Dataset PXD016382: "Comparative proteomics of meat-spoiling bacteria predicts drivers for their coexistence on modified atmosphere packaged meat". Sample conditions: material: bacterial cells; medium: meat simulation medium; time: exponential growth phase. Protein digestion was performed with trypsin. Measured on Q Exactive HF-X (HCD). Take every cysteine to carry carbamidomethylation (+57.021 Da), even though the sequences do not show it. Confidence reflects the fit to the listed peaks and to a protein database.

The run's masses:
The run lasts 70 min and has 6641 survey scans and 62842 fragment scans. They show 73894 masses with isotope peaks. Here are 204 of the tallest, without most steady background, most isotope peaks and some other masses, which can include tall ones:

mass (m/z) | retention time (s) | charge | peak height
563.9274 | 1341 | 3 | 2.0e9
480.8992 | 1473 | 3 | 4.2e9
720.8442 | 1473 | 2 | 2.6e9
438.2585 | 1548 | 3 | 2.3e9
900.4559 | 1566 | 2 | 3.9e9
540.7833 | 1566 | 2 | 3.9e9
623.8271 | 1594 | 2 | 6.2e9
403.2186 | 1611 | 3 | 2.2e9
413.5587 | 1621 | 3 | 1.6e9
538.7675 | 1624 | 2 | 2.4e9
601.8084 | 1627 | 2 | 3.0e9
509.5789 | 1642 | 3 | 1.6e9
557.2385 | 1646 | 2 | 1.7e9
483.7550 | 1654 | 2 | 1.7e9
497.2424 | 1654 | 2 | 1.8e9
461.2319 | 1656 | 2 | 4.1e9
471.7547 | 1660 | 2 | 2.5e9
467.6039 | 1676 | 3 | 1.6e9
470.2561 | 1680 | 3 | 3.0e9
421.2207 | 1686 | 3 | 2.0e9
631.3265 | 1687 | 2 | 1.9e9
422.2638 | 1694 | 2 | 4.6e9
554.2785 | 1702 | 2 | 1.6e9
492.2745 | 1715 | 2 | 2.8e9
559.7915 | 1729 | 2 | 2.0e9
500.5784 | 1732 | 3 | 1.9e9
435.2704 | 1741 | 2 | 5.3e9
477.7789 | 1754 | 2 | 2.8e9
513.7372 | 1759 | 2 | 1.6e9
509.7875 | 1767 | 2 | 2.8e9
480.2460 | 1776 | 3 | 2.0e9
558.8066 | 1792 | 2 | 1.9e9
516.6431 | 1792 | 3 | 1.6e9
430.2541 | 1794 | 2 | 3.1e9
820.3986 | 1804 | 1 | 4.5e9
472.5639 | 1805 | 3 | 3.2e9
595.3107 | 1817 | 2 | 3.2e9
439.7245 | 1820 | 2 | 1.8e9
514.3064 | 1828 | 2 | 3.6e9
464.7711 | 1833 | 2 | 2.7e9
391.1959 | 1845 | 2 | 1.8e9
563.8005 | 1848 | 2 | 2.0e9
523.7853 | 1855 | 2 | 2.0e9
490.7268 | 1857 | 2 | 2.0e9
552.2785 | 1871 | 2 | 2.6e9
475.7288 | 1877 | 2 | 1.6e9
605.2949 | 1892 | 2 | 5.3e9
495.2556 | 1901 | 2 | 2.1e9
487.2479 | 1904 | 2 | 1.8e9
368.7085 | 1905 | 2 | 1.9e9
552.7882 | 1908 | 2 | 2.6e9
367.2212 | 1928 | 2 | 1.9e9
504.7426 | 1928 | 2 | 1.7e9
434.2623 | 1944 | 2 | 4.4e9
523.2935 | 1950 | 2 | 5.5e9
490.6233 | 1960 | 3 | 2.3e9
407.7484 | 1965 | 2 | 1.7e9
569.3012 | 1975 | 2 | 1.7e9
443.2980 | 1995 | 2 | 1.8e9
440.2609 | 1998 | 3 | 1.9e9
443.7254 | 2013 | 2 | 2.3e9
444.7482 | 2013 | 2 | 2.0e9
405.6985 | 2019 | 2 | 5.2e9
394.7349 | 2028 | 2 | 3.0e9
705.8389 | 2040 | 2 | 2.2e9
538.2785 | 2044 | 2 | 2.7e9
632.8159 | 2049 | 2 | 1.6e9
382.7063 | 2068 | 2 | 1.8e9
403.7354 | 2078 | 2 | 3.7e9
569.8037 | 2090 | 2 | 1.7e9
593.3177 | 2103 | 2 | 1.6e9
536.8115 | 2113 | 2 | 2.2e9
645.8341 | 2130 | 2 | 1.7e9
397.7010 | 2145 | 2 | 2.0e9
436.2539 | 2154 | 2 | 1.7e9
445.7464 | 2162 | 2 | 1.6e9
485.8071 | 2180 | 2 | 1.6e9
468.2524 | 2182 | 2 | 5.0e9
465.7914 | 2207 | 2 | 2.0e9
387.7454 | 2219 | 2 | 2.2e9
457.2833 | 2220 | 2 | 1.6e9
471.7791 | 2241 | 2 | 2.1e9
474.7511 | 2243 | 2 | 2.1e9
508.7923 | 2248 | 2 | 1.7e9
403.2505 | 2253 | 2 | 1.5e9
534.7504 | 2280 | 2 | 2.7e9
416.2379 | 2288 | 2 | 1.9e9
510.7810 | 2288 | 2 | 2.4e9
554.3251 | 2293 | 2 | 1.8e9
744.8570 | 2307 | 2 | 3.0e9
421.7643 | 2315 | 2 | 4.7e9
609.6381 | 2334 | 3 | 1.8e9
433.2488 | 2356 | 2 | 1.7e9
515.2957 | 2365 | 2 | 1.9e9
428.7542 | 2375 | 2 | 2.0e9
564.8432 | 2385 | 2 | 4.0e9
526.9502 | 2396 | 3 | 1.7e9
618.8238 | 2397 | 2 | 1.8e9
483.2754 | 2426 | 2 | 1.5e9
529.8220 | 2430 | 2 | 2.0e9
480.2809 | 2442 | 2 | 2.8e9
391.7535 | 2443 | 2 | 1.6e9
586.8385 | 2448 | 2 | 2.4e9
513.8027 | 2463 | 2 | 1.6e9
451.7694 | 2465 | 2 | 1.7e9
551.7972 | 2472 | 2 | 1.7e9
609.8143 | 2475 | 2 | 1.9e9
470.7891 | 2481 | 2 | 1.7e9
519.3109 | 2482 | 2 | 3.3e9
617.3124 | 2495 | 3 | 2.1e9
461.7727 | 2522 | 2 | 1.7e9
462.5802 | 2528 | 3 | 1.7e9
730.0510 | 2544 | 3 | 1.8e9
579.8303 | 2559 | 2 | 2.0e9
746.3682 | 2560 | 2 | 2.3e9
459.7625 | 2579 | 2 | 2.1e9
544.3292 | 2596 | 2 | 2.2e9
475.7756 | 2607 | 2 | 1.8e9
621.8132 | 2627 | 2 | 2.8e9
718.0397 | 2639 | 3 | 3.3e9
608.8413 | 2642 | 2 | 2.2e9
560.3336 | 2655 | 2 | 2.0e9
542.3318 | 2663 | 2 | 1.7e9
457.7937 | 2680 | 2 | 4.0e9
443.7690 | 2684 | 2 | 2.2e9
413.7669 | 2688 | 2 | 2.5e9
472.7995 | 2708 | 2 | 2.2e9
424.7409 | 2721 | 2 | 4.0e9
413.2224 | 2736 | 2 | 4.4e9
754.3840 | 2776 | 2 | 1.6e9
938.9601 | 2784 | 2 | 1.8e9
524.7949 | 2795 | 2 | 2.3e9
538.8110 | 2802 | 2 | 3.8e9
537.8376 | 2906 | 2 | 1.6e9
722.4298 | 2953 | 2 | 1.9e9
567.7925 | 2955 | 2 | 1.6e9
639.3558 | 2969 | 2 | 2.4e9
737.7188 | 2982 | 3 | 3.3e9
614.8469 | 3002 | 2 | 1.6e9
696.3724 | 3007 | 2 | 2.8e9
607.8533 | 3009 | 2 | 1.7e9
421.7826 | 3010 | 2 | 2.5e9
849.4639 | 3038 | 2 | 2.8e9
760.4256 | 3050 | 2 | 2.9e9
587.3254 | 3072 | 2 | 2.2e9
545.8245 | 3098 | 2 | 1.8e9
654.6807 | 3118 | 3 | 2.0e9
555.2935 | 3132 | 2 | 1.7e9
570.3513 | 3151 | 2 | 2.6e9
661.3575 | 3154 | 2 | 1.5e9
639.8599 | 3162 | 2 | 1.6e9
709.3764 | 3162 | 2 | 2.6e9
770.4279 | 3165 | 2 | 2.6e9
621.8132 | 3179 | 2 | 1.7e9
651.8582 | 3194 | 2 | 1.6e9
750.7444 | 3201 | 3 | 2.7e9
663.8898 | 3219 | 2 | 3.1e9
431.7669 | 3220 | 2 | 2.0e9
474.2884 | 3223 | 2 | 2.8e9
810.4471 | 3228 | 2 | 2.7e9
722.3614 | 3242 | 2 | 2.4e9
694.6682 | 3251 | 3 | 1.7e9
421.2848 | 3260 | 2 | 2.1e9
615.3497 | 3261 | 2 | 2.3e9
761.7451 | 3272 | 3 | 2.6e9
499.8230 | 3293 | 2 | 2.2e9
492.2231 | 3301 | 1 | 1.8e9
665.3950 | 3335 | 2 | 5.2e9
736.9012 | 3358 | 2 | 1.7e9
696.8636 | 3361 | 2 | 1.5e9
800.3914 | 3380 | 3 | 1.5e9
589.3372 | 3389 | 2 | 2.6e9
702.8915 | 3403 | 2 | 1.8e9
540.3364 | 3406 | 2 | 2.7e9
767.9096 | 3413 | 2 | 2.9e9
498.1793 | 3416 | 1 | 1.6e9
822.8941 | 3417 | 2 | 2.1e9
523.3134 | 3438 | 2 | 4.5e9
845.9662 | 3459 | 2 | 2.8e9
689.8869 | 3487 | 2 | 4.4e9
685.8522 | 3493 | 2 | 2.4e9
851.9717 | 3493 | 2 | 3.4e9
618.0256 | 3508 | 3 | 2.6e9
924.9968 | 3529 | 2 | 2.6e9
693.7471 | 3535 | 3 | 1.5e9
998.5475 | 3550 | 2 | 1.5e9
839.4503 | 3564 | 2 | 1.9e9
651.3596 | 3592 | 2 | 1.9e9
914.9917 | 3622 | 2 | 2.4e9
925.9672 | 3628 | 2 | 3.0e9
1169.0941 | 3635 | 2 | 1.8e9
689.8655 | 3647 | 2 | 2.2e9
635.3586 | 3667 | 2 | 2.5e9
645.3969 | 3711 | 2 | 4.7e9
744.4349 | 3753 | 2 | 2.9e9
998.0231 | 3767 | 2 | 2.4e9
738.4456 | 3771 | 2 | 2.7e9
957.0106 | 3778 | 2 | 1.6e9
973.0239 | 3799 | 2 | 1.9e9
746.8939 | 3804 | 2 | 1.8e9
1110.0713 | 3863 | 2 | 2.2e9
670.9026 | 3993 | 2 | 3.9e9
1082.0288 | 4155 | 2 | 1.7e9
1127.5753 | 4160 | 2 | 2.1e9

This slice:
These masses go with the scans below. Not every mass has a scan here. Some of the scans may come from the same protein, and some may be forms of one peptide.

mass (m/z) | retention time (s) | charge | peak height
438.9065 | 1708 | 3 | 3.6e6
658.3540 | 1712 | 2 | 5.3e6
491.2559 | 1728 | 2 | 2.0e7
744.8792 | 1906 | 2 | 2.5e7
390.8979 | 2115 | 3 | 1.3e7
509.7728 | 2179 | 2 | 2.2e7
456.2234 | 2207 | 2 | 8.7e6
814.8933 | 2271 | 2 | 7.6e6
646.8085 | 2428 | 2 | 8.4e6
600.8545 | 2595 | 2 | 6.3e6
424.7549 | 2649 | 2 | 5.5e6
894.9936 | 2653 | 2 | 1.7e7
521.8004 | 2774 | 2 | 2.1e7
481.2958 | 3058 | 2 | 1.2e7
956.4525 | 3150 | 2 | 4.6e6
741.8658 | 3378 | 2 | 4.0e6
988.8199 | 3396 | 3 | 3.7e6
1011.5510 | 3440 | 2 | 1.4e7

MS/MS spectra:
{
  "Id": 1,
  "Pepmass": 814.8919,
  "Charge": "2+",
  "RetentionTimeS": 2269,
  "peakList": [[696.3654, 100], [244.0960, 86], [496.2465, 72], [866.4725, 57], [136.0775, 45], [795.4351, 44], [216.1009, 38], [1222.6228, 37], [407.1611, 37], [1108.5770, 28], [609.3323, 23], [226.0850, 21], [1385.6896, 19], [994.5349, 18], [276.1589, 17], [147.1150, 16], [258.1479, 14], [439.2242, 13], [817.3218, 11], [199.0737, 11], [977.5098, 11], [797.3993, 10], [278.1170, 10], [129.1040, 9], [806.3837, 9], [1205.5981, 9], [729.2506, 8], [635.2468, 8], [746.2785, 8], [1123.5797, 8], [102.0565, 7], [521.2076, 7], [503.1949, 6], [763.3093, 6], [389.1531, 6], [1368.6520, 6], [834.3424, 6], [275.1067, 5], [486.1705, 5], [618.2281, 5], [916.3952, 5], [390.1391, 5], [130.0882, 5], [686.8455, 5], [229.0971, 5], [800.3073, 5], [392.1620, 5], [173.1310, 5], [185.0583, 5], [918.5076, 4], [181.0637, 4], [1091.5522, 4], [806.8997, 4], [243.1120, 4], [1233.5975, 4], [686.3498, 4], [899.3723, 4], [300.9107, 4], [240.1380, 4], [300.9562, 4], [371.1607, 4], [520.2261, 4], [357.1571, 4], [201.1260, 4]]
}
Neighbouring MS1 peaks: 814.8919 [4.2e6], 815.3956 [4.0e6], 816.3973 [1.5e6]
Assigned peaks: y1 +K (147.12), y2 +E (276.16), y3 +Y (439.22), y4 +G (496.25), y5 +I (609.33), y6 +S (696.37), y7 +V (795.44), y8 +A (866.47), y9 +Q (994.53), y10 +N (1108.58), y11 +N (1222.62), y12 +Y (1385.69), b2 +NE (244.10), b3 +Y (407.16), b4 +N (521.21), b5 +N (635.25), b6 +Q (763.31), b7 +A (834.34), y1-H2O (129.10), y1-NH3 (130.09), y2-H2O (258.15), y9-NH3 (977.51), y10-NH3 (1091.55), y11-NH3 (1205.60), y12-NH3 (1368.65), b2-H2O (226.09), b3-H2O (389.15), b3-NH3 (390.14), b4-H2O (503.19), b5-NH3 (618.23), b6-NH3 (746.28), b7-NH3 (817.32), b8-NH3 (916.40), a2 (216.10), precursor-NH3^2 (806.38), internal-SI-CO (173.13), internal-SI (201.13), internal-NN (229.10), internal-NQ (243.11), internal-YN (278.12), internal-NNQ (357.16), internal-YNN (392.16), immonium E (102.06), immonium Y (136.08)
Top hit: NEYNNQAVSIGYEK
Confidence in the match: confident, 99%
Protein: Nucleoid-associated protein (RAK27_17020, A0AAW9JXP6)

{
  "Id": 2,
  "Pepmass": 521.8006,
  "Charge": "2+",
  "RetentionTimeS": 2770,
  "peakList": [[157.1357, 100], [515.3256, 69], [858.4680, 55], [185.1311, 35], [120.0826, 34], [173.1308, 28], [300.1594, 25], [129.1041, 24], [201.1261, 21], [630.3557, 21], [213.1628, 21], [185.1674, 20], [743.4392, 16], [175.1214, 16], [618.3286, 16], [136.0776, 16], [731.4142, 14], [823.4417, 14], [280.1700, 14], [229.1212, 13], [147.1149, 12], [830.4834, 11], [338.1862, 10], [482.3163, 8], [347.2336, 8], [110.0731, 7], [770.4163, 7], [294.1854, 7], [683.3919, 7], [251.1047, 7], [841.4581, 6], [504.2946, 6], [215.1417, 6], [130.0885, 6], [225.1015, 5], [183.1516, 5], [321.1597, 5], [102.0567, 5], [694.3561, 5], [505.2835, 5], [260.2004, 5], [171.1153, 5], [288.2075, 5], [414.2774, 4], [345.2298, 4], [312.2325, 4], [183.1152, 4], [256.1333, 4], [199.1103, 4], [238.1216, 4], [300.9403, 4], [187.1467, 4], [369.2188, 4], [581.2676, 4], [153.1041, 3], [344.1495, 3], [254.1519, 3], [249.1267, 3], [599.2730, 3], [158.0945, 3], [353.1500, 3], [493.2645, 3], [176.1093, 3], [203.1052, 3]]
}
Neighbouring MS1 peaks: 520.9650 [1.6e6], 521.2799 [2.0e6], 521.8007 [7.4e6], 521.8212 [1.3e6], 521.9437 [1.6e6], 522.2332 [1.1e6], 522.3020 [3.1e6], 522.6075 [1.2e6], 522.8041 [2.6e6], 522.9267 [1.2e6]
Assigned peaks: y1 +K (147.11), y2 +I (260.20), y3 +S (347.23), y5 +PA (515.33), y6 +D (630.36), y7 +I (743.44), y8 +D (858.47), b2 +AL (185.13), b3 +D (300.16), y1-H2O (129.10), y1-NH3 (130.09), a2 (157.14), internal-SI-CO (173.13), internal-SI-H2O (183.12), internal-SI (201.13), internal-LD (229.12), internal-PAS-H2O (238.12), internal-PAS (256.13), internal-DID (344.15), internal-PASI (369.22)
Top hit: ALDIDPASIK
Confidence in the match: confident, 99%
Protein: ABC transporter substrate-binding protein (RAK27_06780, A0AAW9JSW3)

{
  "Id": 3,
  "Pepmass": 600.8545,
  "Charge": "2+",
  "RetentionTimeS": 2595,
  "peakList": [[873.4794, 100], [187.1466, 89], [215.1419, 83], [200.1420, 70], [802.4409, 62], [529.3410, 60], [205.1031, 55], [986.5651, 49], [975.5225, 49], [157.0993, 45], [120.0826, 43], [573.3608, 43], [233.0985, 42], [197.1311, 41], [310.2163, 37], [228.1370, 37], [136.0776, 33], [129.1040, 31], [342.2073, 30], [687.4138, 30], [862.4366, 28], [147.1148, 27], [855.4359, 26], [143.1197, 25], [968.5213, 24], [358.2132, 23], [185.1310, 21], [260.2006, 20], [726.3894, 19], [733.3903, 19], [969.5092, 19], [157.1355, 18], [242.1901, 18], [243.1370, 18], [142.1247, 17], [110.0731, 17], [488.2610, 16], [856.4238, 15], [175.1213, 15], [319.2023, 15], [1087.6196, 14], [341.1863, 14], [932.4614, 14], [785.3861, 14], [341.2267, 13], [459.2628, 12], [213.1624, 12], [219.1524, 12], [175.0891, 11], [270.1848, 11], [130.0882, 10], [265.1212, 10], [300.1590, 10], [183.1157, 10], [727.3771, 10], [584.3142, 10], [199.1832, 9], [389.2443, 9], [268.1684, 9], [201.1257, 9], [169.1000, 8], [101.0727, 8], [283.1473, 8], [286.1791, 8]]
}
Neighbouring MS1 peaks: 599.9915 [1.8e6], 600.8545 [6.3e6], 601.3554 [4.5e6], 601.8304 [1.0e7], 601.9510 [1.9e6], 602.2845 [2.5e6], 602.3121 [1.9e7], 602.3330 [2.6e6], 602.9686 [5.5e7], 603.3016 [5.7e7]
Assigned peaks: y1 +K (147.11), y3 +TA (319.20), y5 +PL (529.34), y7 +SA (687.41), y8 +D (802.44), y9 +A (873.48), y10 +I (986.57), y11 +T (1087.62), b2 +IT (215.14), y1-H2O (129.10), y1-NH3 (130.09), y2-H2O (200.14), y2-NH3 (201.13), b2-H2O (197.13), b3-H2O (310.22), a2 (187.15), internal-TIA-H2O (268.17), internal-TIA (286.18), internal-IAD (300.16)
Top hit: ITIADSAPLTAK
Confidence in the match: confident, 99%
Protein: DgaE family pyridoxal phosphate-dependent ammonia lyase (RAK27_10200, A0AAW9K9S7)

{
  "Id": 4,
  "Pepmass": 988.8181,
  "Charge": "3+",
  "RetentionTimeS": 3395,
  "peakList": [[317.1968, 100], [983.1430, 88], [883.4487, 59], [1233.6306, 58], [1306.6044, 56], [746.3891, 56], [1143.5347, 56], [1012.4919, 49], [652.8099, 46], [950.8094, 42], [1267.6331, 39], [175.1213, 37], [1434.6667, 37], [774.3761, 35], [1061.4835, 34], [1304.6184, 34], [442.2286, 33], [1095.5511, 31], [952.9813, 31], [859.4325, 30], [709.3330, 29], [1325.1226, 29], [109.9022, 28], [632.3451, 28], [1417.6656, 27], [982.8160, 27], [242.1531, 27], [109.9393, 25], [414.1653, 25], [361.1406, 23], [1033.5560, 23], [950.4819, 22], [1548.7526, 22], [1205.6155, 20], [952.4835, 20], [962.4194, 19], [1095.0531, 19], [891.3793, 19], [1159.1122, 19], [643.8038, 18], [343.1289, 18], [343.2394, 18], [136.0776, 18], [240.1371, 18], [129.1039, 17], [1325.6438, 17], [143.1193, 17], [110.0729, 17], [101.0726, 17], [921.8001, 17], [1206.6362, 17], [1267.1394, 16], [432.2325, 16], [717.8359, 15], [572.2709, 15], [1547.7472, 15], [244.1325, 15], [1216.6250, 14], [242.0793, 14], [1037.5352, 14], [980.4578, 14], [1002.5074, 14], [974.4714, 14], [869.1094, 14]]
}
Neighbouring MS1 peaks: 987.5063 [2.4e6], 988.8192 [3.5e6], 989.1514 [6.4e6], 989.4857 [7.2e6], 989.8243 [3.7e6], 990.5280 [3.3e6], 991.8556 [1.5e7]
Assigned peaks: y1 +R (175.12), y3 +AA (317.20), y6 +SLD (632.35), y7 +N (746.39), y8 +H (883.45), y8^2 (442.23), y9 +E (1012.49), y10 +M (1143.53), y10^2 (572.27), y11 +Y (1306.60), y12 +Q (1434.67), y12^2 (717.84), y13 +L (1547.75), y13^2 (774.38), y15^2 +GI (859.43), y17^2 +SV (952.48), y19^2 +AV (1037.54), y20^2 +D (1095.05), y22^2 +DK (1216.63), y23^2 +T (1267.14), y27^3 (950.48), b4 (361.14), b9 (891.38), b10 +A (962.42), b11 +V (1061.48), b14 +SVG (1304.62), b14^2 (652.81), b3-H2O (242.08), b4-H2O (343.13), b5-H2O (414.17), b14-H2O^2 (643.80), precursor-H2O^3 (982.82), precursor-NH3^3 (983.14), internal-LQ (242.15), internal-DK (244.13), immonium Q (101.07), immonium H (110.07), immonium Y (136.08), y27^3 M+1 (950.81), y17^2 M+1 (952.98), y20^2 M+1 (1095.55), y23^2 M+1 (1267.63), y13 M+1 (1548.75)
Top hit: DSGTATDKDAVSVGILQYMEHNSLDAAR
Confidence in the match: confident, 99%
Protein: ABC transporter substrate-binding protein (RAK27_06780, A0AAW9JSW3)

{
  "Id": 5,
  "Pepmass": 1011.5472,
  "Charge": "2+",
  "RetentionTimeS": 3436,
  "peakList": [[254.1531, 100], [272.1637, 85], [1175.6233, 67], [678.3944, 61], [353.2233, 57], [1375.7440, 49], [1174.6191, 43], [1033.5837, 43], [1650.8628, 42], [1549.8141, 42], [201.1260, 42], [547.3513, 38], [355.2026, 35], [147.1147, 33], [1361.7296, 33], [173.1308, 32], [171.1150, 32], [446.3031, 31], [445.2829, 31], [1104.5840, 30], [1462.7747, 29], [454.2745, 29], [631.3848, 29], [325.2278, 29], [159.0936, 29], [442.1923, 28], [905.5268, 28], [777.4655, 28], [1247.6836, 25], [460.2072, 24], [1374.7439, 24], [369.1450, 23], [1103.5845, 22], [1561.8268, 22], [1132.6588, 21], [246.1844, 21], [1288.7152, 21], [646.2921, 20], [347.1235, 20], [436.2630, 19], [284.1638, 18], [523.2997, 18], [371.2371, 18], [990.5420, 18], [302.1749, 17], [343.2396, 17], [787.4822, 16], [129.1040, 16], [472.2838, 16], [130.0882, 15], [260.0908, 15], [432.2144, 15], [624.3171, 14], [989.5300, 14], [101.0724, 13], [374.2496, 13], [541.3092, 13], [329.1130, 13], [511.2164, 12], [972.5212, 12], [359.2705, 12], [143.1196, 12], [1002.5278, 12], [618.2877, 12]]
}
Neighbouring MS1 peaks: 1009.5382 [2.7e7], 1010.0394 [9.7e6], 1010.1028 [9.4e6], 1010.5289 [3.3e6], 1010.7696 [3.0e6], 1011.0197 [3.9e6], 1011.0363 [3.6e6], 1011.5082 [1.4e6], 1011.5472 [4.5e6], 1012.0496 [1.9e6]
Assigned peaks: y1 +K (147.11), y2 +V (246.18), y3 +L (359.27), y4 +S (446.30), y5 +T (547.35), y6 +M (678.39), y7 +V (777.47), y8 +Q (905.53), y9 +Q (1033.58), y10 +V (1132.66), y11 +D (1247.68), y12 +N (1361.73), y13 +T (1462.77), y14 +S (1549.81), y15 +T (1650.86), b2 +VA (171.12), b3 +T (272.16), b4 +V (371.24), b5 +T (472.28), y1-H2O (129.10), y1-NH3 (130.09), b3-H2O (254.15), b4-H2O (353.22), b5-H2O (454.27), b6-H2O (541.31), a2 (143.12), a4 (343.24), precursor-NH3^2 (1002.53), internal-TV-CO (173.13), internal-TV (201.13), internal-TVT-H2O (284.16), internal-TVT (302.17), immonium Q (101.07)
Top hit: VATVTSTNDVQQVMTSLVK at M+1
Confidence in the match: confident, 99%
Protein: ABC transporter substrate-binding protein (RAK27_06780, A0AAW9JSW3)

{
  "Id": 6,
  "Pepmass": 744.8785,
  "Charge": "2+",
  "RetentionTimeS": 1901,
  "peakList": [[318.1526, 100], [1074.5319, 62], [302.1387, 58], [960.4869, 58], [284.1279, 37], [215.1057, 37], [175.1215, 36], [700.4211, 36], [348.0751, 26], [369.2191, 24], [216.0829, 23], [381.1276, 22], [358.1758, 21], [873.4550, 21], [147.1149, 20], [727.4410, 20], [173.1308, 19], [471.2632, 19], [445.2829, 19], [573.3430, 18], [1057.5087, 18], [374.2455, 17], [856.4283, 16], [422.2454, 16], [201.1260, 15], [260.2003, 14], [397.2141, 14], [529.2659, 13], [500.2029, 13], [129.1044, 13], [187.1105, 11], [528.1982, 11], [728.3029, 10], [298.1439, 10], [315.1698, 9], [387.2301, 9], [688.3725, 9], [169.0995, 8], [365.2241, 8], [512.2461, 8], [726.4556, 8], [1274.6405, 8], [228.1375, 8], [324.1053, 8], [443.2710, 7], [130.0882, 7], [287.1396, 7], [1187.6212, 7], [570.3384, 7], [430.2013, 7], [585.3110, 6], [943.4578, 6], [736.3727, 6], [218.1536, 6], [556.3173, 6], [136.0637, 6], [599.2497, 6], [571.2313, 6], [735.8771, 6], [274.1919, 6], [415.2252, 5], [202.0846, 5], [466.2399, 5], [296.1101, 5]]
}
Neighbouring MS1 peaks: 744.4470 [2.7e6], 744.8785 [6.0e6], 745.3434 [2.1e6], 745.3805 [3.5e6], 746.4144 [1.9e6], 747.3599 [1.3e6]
Assigned peaks: y1 +K (147.11), y2 +L (260.20), y3 +N (374.25), y4 +A (445.28), y5 +Q (573.34), y6 +D (688.37), y8 +QG (873.46), y9 +S (960.49), y10 +N (1074.53), y11 +L (1187.62), y12 +S (1274.64), b2 +VD (215.11), b3 +S (302.14), b4 +L (415.23), b5 +N (529.27), y1-H2O (129.10), y1-NH3 (130.09), y5-NH3 (556.32), y8-NH3 (856.43), y9-NH3 (943.46), y10-NH3 (1057.51), y11-H2O^2 (585.31), b3-H2O (284.13), b4-H2O (397.21), b5-NH3 (512.25), a2 (187.11), a4 (387.23), precursor-H2O^2 (735.88), internal-SL-CO (173.13), internal-SL (201.13), internal-NS (202.08), internal-LN (228.14), internal-SLN (315.17), internal-DSLN (430.20), precursor-H2O^2 M+1 (736.37)
Top hit: VDSLNSQGDQANLK
Confidence in the match: confident, 99%
Protein: ABC transporter substrate-binding protein (RAK27_06780, A0AAW9JSW3)

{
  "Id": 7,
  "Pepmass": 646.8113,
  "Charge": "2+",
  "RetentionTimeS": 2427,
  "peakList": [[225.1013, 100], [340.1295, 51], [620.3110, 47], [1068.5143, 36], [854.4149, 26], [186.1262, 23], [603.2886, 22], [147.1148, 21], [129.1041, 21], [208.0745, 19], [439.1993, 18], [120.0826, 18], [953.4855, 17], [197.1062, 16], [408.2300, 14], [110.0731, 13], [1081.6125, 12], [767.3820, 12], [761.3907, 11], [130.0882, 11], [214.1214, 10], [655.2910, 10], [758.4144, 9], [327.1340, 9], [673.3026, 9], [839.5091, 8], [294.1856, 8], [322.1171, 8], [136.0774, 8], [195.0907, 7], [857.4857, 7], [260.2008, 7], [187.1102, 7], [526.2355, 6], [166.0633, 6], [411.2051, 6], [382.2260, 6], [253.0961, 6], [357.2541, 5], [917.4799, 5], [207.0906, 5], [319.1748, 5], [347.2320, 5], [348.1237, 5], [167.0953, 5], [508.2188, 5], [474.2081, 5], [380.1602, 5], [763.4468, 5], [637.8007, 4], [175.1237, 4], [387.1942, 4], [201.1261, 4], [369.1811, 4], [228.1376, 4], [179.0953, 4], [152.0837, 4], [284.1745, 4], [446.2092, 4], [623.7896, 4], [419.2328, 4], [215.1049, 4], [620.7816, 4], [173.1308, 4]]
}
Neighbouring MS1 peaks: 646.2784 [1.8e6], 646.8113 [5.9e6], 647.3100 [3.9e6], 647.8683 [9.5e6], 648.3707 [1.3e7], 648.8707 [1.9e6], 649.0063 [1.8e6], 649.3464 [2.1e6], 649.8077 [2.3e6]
Assigned peaks: y1 +K (147.11), y2 +F (294.19), y3 +N (408.23), y5 +PD (620.31), y6 +F (767.38), y7 +S (854.41), y8 +V (953.49), y9 +D (1068.51), y10^2 +H (603.29), b2 +SH (225.10), b3 +D (340.13), b4 +V (439.20), b5 +S (526.24), b6 +F (673.30), y1-H2O (129.10), y1-NH3 (130.09), b2-H2O (207.09), b3-H2O (322.12), b5-H2O (508.22), b6-H2O (655.29), a2 (197.11), a4 (411.21), precursor-H2O^2 (637.80), internal-VS (187.11), internal-DV (215.10), internal-HD (253.10), internal-PDN (327.13), internal-FPDN (474.21), immonium H (110.07), immonium F (120.08)
Top hit: SHDVSFPDNFK
Confidence in the match: confident, 99%
Protein: Nucleoid-associated protein (RAK27_17020, A0AAW9JXP6)

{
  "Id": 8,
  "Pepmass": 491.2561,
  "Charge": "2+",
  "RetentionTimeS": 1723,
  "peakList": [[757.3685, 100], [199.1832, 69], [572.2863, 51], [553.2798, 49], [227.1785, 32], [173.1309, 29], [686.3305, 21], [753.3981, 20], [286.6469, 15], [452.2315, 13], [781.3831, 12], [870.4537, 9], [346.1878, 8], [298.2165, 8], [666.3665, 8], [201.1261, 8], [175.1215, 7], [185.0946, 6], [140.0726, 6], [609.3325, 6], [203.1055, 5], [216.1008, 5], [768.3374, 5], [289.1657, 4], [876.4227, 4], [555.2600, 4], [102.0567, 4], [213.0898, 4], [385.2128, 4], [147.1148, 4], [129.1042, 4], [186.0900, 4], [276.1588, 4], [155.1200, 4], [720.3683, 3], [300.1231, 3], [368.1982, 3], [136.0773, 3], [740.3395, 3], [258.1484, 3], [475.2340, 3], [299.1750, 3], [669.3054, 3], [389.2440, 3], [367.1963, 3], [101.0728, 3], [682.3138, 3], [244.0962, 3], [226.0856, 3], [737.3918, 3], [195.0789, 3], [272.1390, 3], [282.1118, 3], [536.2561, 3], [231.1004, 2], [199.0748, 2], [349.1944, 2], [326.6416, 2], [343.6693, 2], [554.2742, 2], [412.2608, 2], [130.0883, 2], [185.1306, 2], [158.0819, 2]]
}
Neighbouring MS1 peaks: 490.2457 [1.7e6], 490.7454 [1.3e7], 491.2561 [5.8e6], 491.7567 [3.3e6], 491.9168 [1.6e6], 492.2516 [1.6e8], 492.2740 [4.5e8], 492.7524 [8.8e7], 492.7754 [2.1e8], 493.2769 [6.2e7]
Assigned peaks: y1 +K (147.11), y2 +E (276.16), y5 +ENY (682.31), y6 +V (781.38), b2 +TV (201.13), y1-H2O (129.10), y1-NH3 (130.09), y2-H2O (258.15), a2 (173.13), immonium E (102.06), immonium Y (136.08)
Top hit: TVVENYEK
Confidence in the match: probable, 90%
Protein: Nucleoid-associated protein (RAK27_17020, A0AAW9JXP6)

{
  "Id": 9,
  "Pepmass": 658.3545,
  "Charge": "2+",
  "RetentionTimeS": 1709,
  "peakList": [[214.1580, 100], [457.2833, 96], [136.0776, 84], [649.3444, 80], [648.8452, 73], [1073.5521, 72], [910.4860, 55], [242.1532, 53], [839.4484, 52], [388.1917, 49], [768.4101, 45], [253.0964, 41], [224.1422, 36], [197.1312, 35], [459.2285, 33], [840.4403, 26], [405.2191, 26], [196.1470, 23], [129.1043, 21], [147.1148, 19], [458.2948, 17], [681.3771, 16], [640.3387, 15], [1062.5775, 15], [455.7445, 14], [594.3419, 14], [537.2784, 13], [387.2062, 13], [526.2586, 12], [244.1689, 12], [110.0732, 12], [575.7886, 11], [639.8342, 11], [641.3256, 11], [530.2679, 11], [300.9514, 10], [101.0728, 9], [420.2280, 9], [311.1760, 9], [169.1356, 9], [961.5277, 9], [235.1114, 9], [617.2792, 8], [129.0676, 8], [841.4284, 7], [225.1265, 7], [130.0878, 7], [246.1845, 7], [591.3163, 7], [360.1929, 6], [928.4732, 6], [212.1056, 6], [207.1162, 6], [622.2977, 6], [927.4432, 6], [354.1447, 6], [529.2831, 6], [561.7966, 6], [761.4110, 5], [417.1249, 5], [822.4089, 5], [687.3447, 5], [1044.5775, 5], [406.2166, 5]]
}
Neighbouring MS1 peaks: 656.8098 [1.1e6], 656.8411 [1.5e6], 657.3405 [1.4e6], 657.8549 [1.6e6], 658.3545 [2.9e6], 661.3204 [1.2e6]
Assigned peaks: y1 +K (147.11), y2 +V (246.18), y4 +PN (457.28), y5 +H (594.34), y6 +S (681.38), y7 +S (768.41), y8 +A (839.45), y8^2 (420.23), y9 +A (910.49), y9^2 (455.74), y10 +Y (1073.55), y10^2 (537.28), b2 +QL (242.15), b3 +Y (405.22), y1-H2O (129.10), y1-NH3 (130.09), b2-H2O (224.14), b2-NH3 (225.13), b3-H2O (387.21), b3-NH3 (388.19), b4-NH3 (459.23), b5-H2O (529.28), b5-NH3 (530.27), b10-H2O^2 (526.26), b11-H2O^2 (575.79), a1 (101.07), a2 (214.16), precursor-H2O^2 (648.85), precursor-NH3^2 (649.34), internal-YA-CO (207.12), internal-PN (212.11), internal-YA (235.11), internal-PNV (311.18), immonium H (110.07), immonium Y (136.08)
Top hit: QLYAASSHPNVK at M+1
Confidence in the match: confident, 99%
Protein: Nucleoid-associated protein (RAK27_17020, A0AAW9JXP6)

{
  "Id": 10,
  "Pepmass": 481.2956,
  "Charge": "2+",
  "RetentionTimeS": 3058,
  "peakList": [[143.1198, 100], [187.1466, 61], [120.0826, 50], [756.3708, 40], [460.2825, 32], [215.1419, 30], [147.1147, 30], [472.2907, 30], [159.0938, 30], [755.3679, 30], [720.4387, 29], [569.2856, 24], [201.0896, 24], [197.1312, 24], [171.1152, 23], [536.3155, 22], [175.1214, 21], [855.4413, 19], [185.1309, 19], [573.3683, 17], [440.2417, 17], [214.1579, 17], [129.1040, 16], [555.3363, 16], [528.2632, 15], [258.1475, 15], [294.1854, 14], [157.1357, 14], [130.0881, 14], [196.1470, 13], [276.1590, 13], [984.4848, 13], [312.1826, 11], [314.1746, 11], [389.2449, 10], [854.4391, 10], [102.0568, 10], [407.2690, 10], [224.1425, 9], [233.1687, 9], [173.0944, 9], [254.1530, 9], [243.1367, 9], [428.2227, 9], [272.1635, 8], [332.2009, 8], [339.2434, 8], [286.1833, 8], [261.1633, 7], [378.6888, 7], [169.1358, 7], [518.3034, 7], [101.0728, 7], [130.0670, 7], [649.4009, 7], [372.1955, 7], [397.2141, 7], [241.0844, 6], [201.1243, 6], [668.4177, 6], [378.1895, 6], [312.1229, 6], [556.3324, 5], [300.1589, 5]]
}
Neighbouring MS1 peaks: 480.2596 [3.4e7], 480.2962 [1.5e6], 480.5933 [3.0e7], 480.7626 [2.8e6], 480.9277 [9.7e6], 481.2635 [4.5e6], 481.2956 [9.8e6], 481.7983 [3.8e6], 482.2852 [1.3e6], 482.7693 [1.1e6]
Assigned peaks: y1 +K (147.11), y2 +E (276.16), y3 +I (389.24), y4 +A (460.28), y5 +L (573.37), y6 +F (720.44), y1-H2O (129.10), y1-NH3 (130.09), y2-H2O (258.15), b2-H2O (224.14), b3-NH3 (372.20), b5-H2O (555.34), b6-H2O (668.42), a1 (101.07), a2 (214.16), precursor-H2O^2 (472.29), internal-AIE (314.17), internal-FLA (332.20), immonium E (102.06), immonium F (120.08)
Top hit: QLFLAIEK
Confidence in the match: confident, 99%
Protein: Nucleoid-associated protein (RAK27_17020, A0AAW9JXP6)
Likely interfering peptide: GLTLAEVWEQHR [z=3] - b2 (171.12), y1 (175.12), b3 (272.16), y2 (312.18), y3 (440.24), y4 (569.29), y5 (755.37), y6 (854.44)

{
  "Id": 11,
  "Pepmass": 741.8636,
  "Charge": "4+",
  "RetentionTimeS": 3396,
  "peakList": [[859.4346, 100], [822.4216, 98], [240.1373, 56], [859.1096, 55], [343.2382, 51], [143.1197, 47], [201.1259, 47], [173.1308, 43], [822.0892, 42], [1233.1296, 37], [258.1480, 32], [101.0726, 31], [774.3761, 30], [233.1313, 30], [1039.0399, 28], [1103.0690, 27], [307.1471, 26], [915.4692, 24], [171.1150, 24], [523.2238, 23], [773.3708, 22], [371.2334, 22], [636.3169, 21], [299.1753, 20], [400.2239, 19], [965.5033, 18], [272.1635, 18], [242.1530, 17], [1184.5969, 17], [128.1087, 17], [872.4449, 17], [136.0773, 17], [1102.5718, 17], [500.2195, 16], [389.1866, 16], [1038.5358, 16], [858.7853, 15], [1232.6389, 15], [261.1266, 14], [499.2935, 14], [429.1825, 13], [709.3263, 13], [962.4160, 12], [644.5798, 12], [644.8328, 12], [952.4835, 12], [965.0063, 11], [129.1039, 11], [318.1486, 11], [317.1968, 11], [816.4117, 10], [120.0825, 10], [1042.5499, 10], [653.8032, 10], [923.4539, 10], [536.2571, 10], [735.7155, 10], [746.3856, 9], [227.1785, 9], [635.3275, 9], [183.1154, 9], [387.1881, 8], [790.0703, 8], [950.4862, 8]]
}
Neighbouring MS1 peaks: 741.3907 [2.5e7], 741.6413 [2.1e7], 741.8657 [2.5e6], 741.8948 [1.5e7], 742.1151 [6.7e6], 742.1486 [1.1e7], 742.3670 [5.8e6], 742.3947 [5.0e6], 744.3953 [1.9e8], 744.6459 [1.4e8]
The same neutral mass as scan 4, at another charge and at about the same time. Shared peaks include that scan's b10, y3, y7, y13^2, y15^2 and y17^2.
Assigned peaks: y3 +AAR (317.20), y7 (746.39), y11^2 (653.80), y13^2 +LQ (774.38), y15^2 +GI (859.43), y17^2 +SV (952.48), y17^3 (635.33), b10 (962.42), y12-NH3^2 (709.33), immonium Q (101.07), immonium Y (136.08)
Top hit: DSGTATDKDAVSVGILQYMEHNSLDAAR
Confidence in the match: probable, 90%
Protein: ABC transporter substrate-binding protein (RAK27_06780, A0AAW9JSW3)
Likely interfering peptide: VTGIQPYGAFVSLDKDTQGLVHISECK [z=4] - b2 (201.13), b3 (258.15), y2 (307.15), b4 (371.23), b5 (499.29), y4 (523.22), y6 (773.37), y7 (872.44), y9 (1042.55)

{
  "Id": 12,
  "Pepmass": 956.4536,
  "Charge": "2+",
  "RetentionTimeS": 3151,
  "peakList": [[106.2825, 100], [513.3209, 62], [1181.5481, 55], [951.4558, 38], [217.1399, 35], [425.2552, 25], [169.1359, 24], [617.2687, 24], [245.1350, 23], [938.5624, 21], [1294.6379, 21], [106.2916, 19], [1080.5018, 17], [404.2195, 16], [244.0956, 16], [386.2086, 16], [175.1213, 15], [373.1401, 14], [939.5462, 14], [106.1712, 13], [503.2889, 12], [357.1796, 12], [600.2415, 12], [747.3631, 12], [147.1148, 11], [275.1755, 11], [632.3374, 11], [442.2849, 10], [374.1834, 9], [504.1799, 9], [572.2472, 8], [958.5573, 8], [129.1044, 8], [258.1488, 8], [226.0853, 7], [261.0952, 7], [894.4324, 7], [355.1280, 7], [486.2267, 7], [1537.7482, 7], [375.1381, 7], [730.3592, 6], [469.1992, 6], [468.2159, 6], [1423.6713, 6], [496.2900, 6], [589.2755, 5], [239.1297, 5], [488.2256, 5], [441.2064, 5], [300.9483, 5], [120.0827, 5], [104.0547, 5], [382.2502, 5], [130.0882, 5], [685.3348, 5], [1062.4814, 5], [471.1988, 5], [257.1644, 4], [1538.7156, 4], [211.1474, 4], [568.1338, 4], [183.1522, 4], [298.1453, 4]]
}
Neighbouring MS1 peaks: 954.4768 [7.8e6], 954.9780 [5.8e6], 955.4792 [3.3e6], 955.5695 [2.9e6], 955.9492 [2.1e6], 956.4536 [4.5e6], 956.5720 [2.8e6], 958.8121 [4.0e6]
Assigned peaks: y1 +K (147.11), y2 +Q (275.18), y3 +E (404.22), y4 +V (503.29), y5 +E (632.34), y6 +D (747.36), y7 +F (894.43), y8 +G (951.46), y9 +E (1080.50), y10 +T (1181.55), y11 +I (1294.64), y12 +E (1423.67), b2 +LM (245.14), b3 +E (374.18), b4 +N (488.23), b5 +E (617.27), b6 +I (730.36), y1-H2O (129.10), y1-NH3 (130.09), y2-H2O (257.16), y2-NH3 (258.15), y3-H2O (386.21), y9-H2O (1062.48), b4-NH3 (471.20), b5-NH3 (600.24), a2 (217.14), a5 (589.28), internal-EN-H2O (226.09), internal-EN (244.10), internal-ME (261.10), internal-ENE-H2O (355.13), internal-NEI (357.18), internal-ENE (373.14), internal-MEN (375.14), internal-ENEI (486.23), internal-MENE (504.18), immonium M (104.05), immonium F (120.08)
Top hit: LMENEITEGFDEVEQK at M+1
Confidence in the match: confident, 99%
Protein: Nucleoid-associated protein (RAK27_17020, A0AAW9JXP6)

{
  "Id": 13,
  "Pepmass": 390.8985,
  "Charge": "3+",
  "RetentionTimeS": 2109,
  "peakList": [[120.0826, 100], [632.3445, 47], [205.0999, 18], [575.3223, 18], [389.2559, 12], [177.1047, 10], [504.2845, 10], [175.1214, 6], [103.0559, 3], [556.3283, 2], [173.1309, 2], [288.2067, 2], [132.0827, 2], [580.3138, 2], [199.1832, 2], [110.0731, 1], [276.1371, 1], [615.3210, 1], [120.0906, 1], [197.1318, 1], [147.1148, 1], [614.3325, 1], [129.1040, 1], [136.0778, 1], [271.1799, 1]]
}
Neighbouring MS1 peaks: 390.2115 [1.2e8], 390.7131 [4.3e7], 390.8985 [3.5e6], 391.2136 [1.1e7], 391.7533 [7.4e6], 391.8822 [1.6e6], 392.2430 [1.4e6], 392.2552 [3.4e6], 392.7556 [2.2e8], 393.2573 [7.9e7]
Assigned peaks: y1 +K (147.11), y5 (580.31), y1-H2O (129.10), immonium H (110.07), immonium Y (136.08)
Top hit: QILVHYVGNK
Confidence in the match: possible, 60%
Protein: Nucleoid-associated protein (RAK27_17020, A0AAW9JXP6), if the peptide is right

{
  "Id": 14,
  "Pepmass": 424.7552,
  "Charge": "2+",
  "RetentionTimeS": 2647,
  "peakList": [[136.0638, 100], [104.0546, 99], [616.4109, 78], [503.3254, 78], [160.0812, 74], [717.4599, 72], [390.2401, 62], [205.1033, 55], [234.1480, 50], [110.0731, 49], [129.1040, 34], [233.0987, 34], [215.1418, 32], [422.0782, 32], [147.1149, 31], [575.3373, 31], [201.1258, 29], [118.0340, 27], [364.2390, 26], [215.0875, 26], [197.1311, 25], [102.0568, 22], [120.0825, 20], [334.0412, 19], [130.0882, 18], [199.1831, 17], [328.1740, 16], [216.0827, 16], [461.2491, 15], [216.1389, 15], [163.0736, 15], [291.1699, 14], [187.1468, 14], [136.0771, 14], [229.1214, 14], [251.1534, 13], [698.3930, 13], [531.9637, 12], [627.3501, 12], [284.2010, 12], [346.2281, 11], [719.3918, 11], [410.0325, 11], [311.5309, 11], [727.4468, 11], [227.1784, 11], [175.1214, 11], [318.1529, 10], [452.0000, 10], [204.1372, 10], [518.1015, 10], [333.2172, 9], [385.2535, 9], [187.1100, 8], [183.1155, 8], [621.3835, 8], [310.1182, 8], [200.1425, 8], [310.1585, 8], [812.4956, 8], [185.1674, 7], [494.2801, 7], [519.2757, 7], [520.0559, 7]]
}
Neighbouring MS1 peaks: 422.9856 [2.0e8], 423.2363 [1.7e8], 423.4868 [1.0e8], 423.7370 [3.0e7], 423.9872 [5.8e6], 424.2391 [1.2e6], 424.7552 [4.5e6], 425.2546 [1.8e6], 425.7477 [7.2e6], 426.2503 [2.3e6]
Assigned peaks: y1 +K (147.11), y2 +S (234.15), y3 +V (333.22), y4 +G (390.24), y5 +L (503.33), y6 +I (616.41), y7 +T (717.46), b2 +MT (233.10), y1-H2O (129.10), y1-NH3 (130.09), y2-H2O (216.14), y4-NH3^2 (187.11), b2-H2O (215.09), b3-H2O (328.17), a2 (205.10), internal-TI-CO (187.15), internal-TI-H2O (197.13), internal-IL-CO (199.18), internal-TI (215.14), internal-IL (227.18), internal-ILG (284.20), immonium M (104.05)
Top hit: MTILGVSK
Confidence in the match: confident, 99%
Protein: DgaE family pyridoxal phosphate-dependent ammonia lyase (RAK27_10200, A0AAW9K9S7)

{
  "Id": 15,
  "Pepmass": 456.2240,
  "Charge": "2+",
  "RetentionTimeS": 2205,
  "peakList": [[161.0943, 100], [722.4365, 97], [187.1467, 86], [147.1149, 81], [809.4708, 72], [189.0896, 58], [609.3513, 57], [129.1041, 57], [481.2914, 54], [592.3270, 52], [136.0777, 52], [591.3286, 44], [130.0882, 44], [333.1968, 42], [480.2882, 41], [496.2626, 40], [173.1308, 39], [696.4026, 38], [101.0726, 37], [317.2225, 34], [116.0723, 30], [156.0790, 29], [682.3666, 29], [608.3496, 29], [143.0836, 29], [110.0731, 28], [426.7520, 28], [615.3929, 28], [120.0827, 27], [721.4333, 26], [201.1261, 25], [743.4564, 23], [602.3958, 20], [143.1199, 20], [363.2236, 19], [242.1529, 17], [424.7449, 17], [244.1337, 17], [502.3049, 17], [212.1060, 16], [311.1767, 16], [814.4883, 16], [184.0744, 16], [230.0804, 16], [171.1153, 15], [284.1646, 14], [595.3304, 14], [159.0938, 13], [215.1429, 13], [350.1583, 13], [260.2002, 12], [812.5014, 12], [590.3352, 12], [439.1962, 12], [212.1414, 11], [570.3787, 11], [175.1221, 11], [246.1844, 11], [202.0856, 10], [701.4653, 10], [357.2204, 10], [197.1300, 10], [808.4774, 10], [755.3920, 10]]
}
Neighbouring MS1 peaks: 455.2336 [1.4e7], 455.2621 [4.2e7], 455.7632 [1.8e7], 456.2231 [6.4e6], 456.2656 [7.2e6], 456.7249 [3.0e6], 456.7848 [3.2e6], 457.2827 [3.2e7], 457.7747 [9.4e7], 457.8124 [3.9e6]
Assigned peaks: y1 +K (147.11), y2 +W (333.20), y3 +Y (496.26), y4 +V (595.33), y5 +S (682.37), b2 +ND (230.08), y1-H2O (129.10), y1-NH3 (130.09), a2 (202.09), immonium Y (136.08), immonium W (159.09)
Top hit: NDSVYWK
Confidence in the match: confident, 99%
Protein: Nucleoid-associated protein (RAK27_17020, A0AAW9JXP6)

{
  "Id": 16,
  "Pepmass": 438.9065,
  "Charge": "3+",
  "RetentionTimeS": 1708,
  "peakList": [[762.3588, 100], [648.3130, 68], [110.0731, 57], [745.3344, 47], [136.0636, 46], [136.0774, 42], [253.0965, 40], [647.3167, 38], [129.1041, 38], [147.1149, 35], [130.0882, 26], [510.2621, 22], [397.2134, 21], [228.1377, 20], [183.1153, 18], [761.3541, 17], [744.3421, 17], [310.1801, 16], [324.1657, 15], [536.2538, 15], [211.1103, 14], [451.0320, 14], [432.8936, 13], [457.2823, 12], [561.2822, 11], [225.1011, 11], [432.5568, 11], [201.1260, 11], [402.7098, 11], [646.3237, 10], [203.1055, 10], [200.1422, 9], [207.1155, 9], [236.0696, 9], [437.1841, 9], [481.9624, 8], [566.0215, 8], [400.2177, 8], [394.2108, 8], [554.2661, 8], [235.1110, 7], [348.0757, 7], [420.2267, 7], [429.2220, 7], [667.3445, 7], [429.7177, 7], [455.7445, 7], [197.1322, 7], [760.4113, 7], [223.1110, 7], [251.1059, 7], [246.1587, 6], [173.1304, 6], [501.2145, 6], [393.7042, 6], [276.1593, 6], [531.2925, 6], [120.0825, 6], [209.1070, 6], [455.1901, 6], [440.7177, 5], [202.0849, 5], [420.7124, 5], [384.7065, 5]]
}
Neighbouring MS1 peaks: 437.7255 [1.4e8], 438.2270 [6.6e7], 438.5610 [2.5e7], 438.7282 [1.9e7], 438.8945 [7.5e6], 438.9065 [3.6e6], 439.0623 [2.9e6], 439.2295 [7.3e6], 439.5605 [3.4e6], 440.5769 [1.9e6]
Assigned peaks: y1 +K (147.11), y4 +PNV (457.28), y7^2 +SSH (384.71), y8^2 +A (420.23), y9^2 +A (455.74), b8^2 (429.72), y1-H2O (129.10), y1-NH3 (130.09), b8-H2O^2 (420.71), precursor-H2O^3 (432.89), immonium H (110.07), immonium Y (136.08)
Top hit: QLYAASSHPNVK
Confidence in the match: probable, 90%
Protein: Nucleoid-associated protein (RAK27_17020, A0AAW9JXP6)

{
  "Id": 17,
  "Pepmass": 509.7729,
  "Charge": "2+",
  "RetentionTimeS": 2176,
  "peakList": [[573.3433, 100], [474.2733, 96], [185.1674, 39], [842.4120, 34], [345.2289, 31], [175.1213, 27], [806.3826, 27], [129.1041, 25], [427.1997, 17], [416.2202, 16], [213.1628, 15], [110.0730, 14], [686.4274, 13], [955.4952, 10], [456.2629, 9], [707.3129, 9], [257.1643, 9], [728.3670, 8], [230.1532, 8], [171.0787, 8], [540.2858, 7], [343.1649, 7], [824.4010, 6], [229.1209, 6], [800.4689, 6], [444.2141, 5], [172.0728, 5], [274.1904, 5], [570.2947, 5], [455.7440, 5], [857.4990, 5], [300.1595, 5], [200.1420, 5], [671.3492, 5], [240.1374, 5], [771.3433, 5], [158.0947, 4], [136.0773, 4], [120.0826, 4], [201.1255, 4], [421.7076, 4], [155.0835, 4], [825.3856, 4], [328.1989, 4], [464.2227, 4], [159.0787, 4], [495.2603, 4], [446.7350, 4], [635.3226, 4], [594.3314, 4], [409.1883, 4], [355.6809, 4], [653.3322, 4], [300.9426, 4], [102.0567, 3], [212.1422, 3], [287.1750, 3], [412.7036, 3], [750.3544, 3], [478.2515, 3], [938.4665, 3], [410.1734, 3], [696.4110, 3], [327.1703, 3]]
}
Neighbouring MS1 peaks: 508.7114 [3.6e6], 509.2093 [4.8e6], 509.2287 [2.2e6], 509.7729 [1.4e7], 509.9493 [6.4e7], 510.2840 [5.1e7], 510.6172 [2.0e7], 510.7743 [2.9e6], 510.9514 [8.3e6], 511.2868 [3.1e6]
Assigned peaks: y4 (464.22), y6 +NE (707.31), y7 +V (806.38), b2 +LV (213.16), y2-NH3 (201.13), y8-H2O^2 (444.21), a2 (185.17)
Top hit: LVVNEDMAK
Confidence in the match: probable, 90%
Protein: ABC transporter substrate-binding protein (RAK27_06780, A0AAW9JSW3)

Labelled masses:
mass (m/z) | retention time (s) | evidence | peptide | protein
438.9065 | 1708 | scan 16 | QLYAASSHPNVK | Nucleoid-associated protein (A0AAW9JXP6)
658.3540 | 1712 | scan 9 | QLYAASSHPNVK at M+1 | Nucleoid-associated protein (A0AAW9JXP6)
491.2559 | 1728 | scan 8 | TVVENYEK | Nucleoid-associated protein (A0AAW9JXP6)
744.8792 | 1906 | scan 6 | VDSLNSQGDQANLK | ABC transporter substrate-binding protein (A0AAW9JSW3)
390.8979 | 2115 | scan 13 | QILVHYVGNK (uncertain) | Nucleoid-associated protein (A0AAW9JXP6), if the peptide is right
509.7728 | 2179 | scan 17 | LVVNEDMAK | ABC transporter substrate-binding protein (A0AAW9JSW3)
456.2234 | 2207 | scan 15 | NDSVYWK | Nucleoid-associated protein (A0AAW9JXP6)
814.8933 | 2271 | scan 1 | NEYNNQAVSIGYEK | Nucleoid-associated protein (A0AAW9JXP6)
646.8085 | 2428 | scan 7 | SHDVSFPDNFK | Nucleoid-associated protein (A0AAW9JXP6)
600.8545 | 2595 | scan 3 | ITIADSAPLTAK | DgaE family pyridoxal phosphate-dependent ammonia lyase (A0AAW9K9S7)
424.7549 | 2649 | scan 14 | MTILGVSK | DgaE family pyridoxal phosphate-dependent ammonia lyase (A0AAW9K9S7)
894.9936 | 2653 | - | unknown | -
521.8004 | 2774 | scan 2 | ALDIDPASIK | ABC transporter substrate-binding protein (A0AAW9JSW3)
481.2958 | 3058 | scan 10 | QLFLAIEK | Nucleoid-associated protein (A0AAW9JXP6)
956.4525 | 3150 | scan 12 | LMENEITEGFDEVEQK at M+1 | Nucleoid-associated protein (A0AAW9JXP6)
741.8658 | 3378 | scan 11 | DSGTATDKDAVSVGILQYMEHNSLDAAR | ABC transporter substrate-binding protein (A0AAW9JSW3)
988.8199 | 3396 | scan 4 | DSGTATDKDAVSVGILQYMEHNSLDAAR | ABC transporter substrate-binding protein (A0AAW9JSW3)
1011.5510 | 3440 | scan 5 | VATVTSTNDVQQVMTSLVK at M+1 | ABC transporter substrate-binding protein (A0AAW9JSW3)

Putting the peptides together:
- Scans 1, 7, 8, 9, 10, 12, 15 and 16: 7 peptides of Nucleoid-associated protein (RAK27_17020, A0AAW9JXP6). These scans cover residues 95-106, 142-155, 188-202, 268-286 and 319-334 of its 341 residues. Scan 13 may belong here too.
- Scans 2, 4, 5, 6, 11 and 17: 5 peptides of ABC transporter substrate-binding protein (RAK27_06780, A0AAW9JSW3). These scans cover residues 32-59, 79-92, 207-225 and 310-328 of its 331 residues.
- Scans 3 and 14: 2 peptides of DgaE family pyridoxal phosphate-dependent ammonia lyase (RAK27_10200, A0AAW9K9S7). These scans cover residues 19-26 and 305-316 of its 365 residues.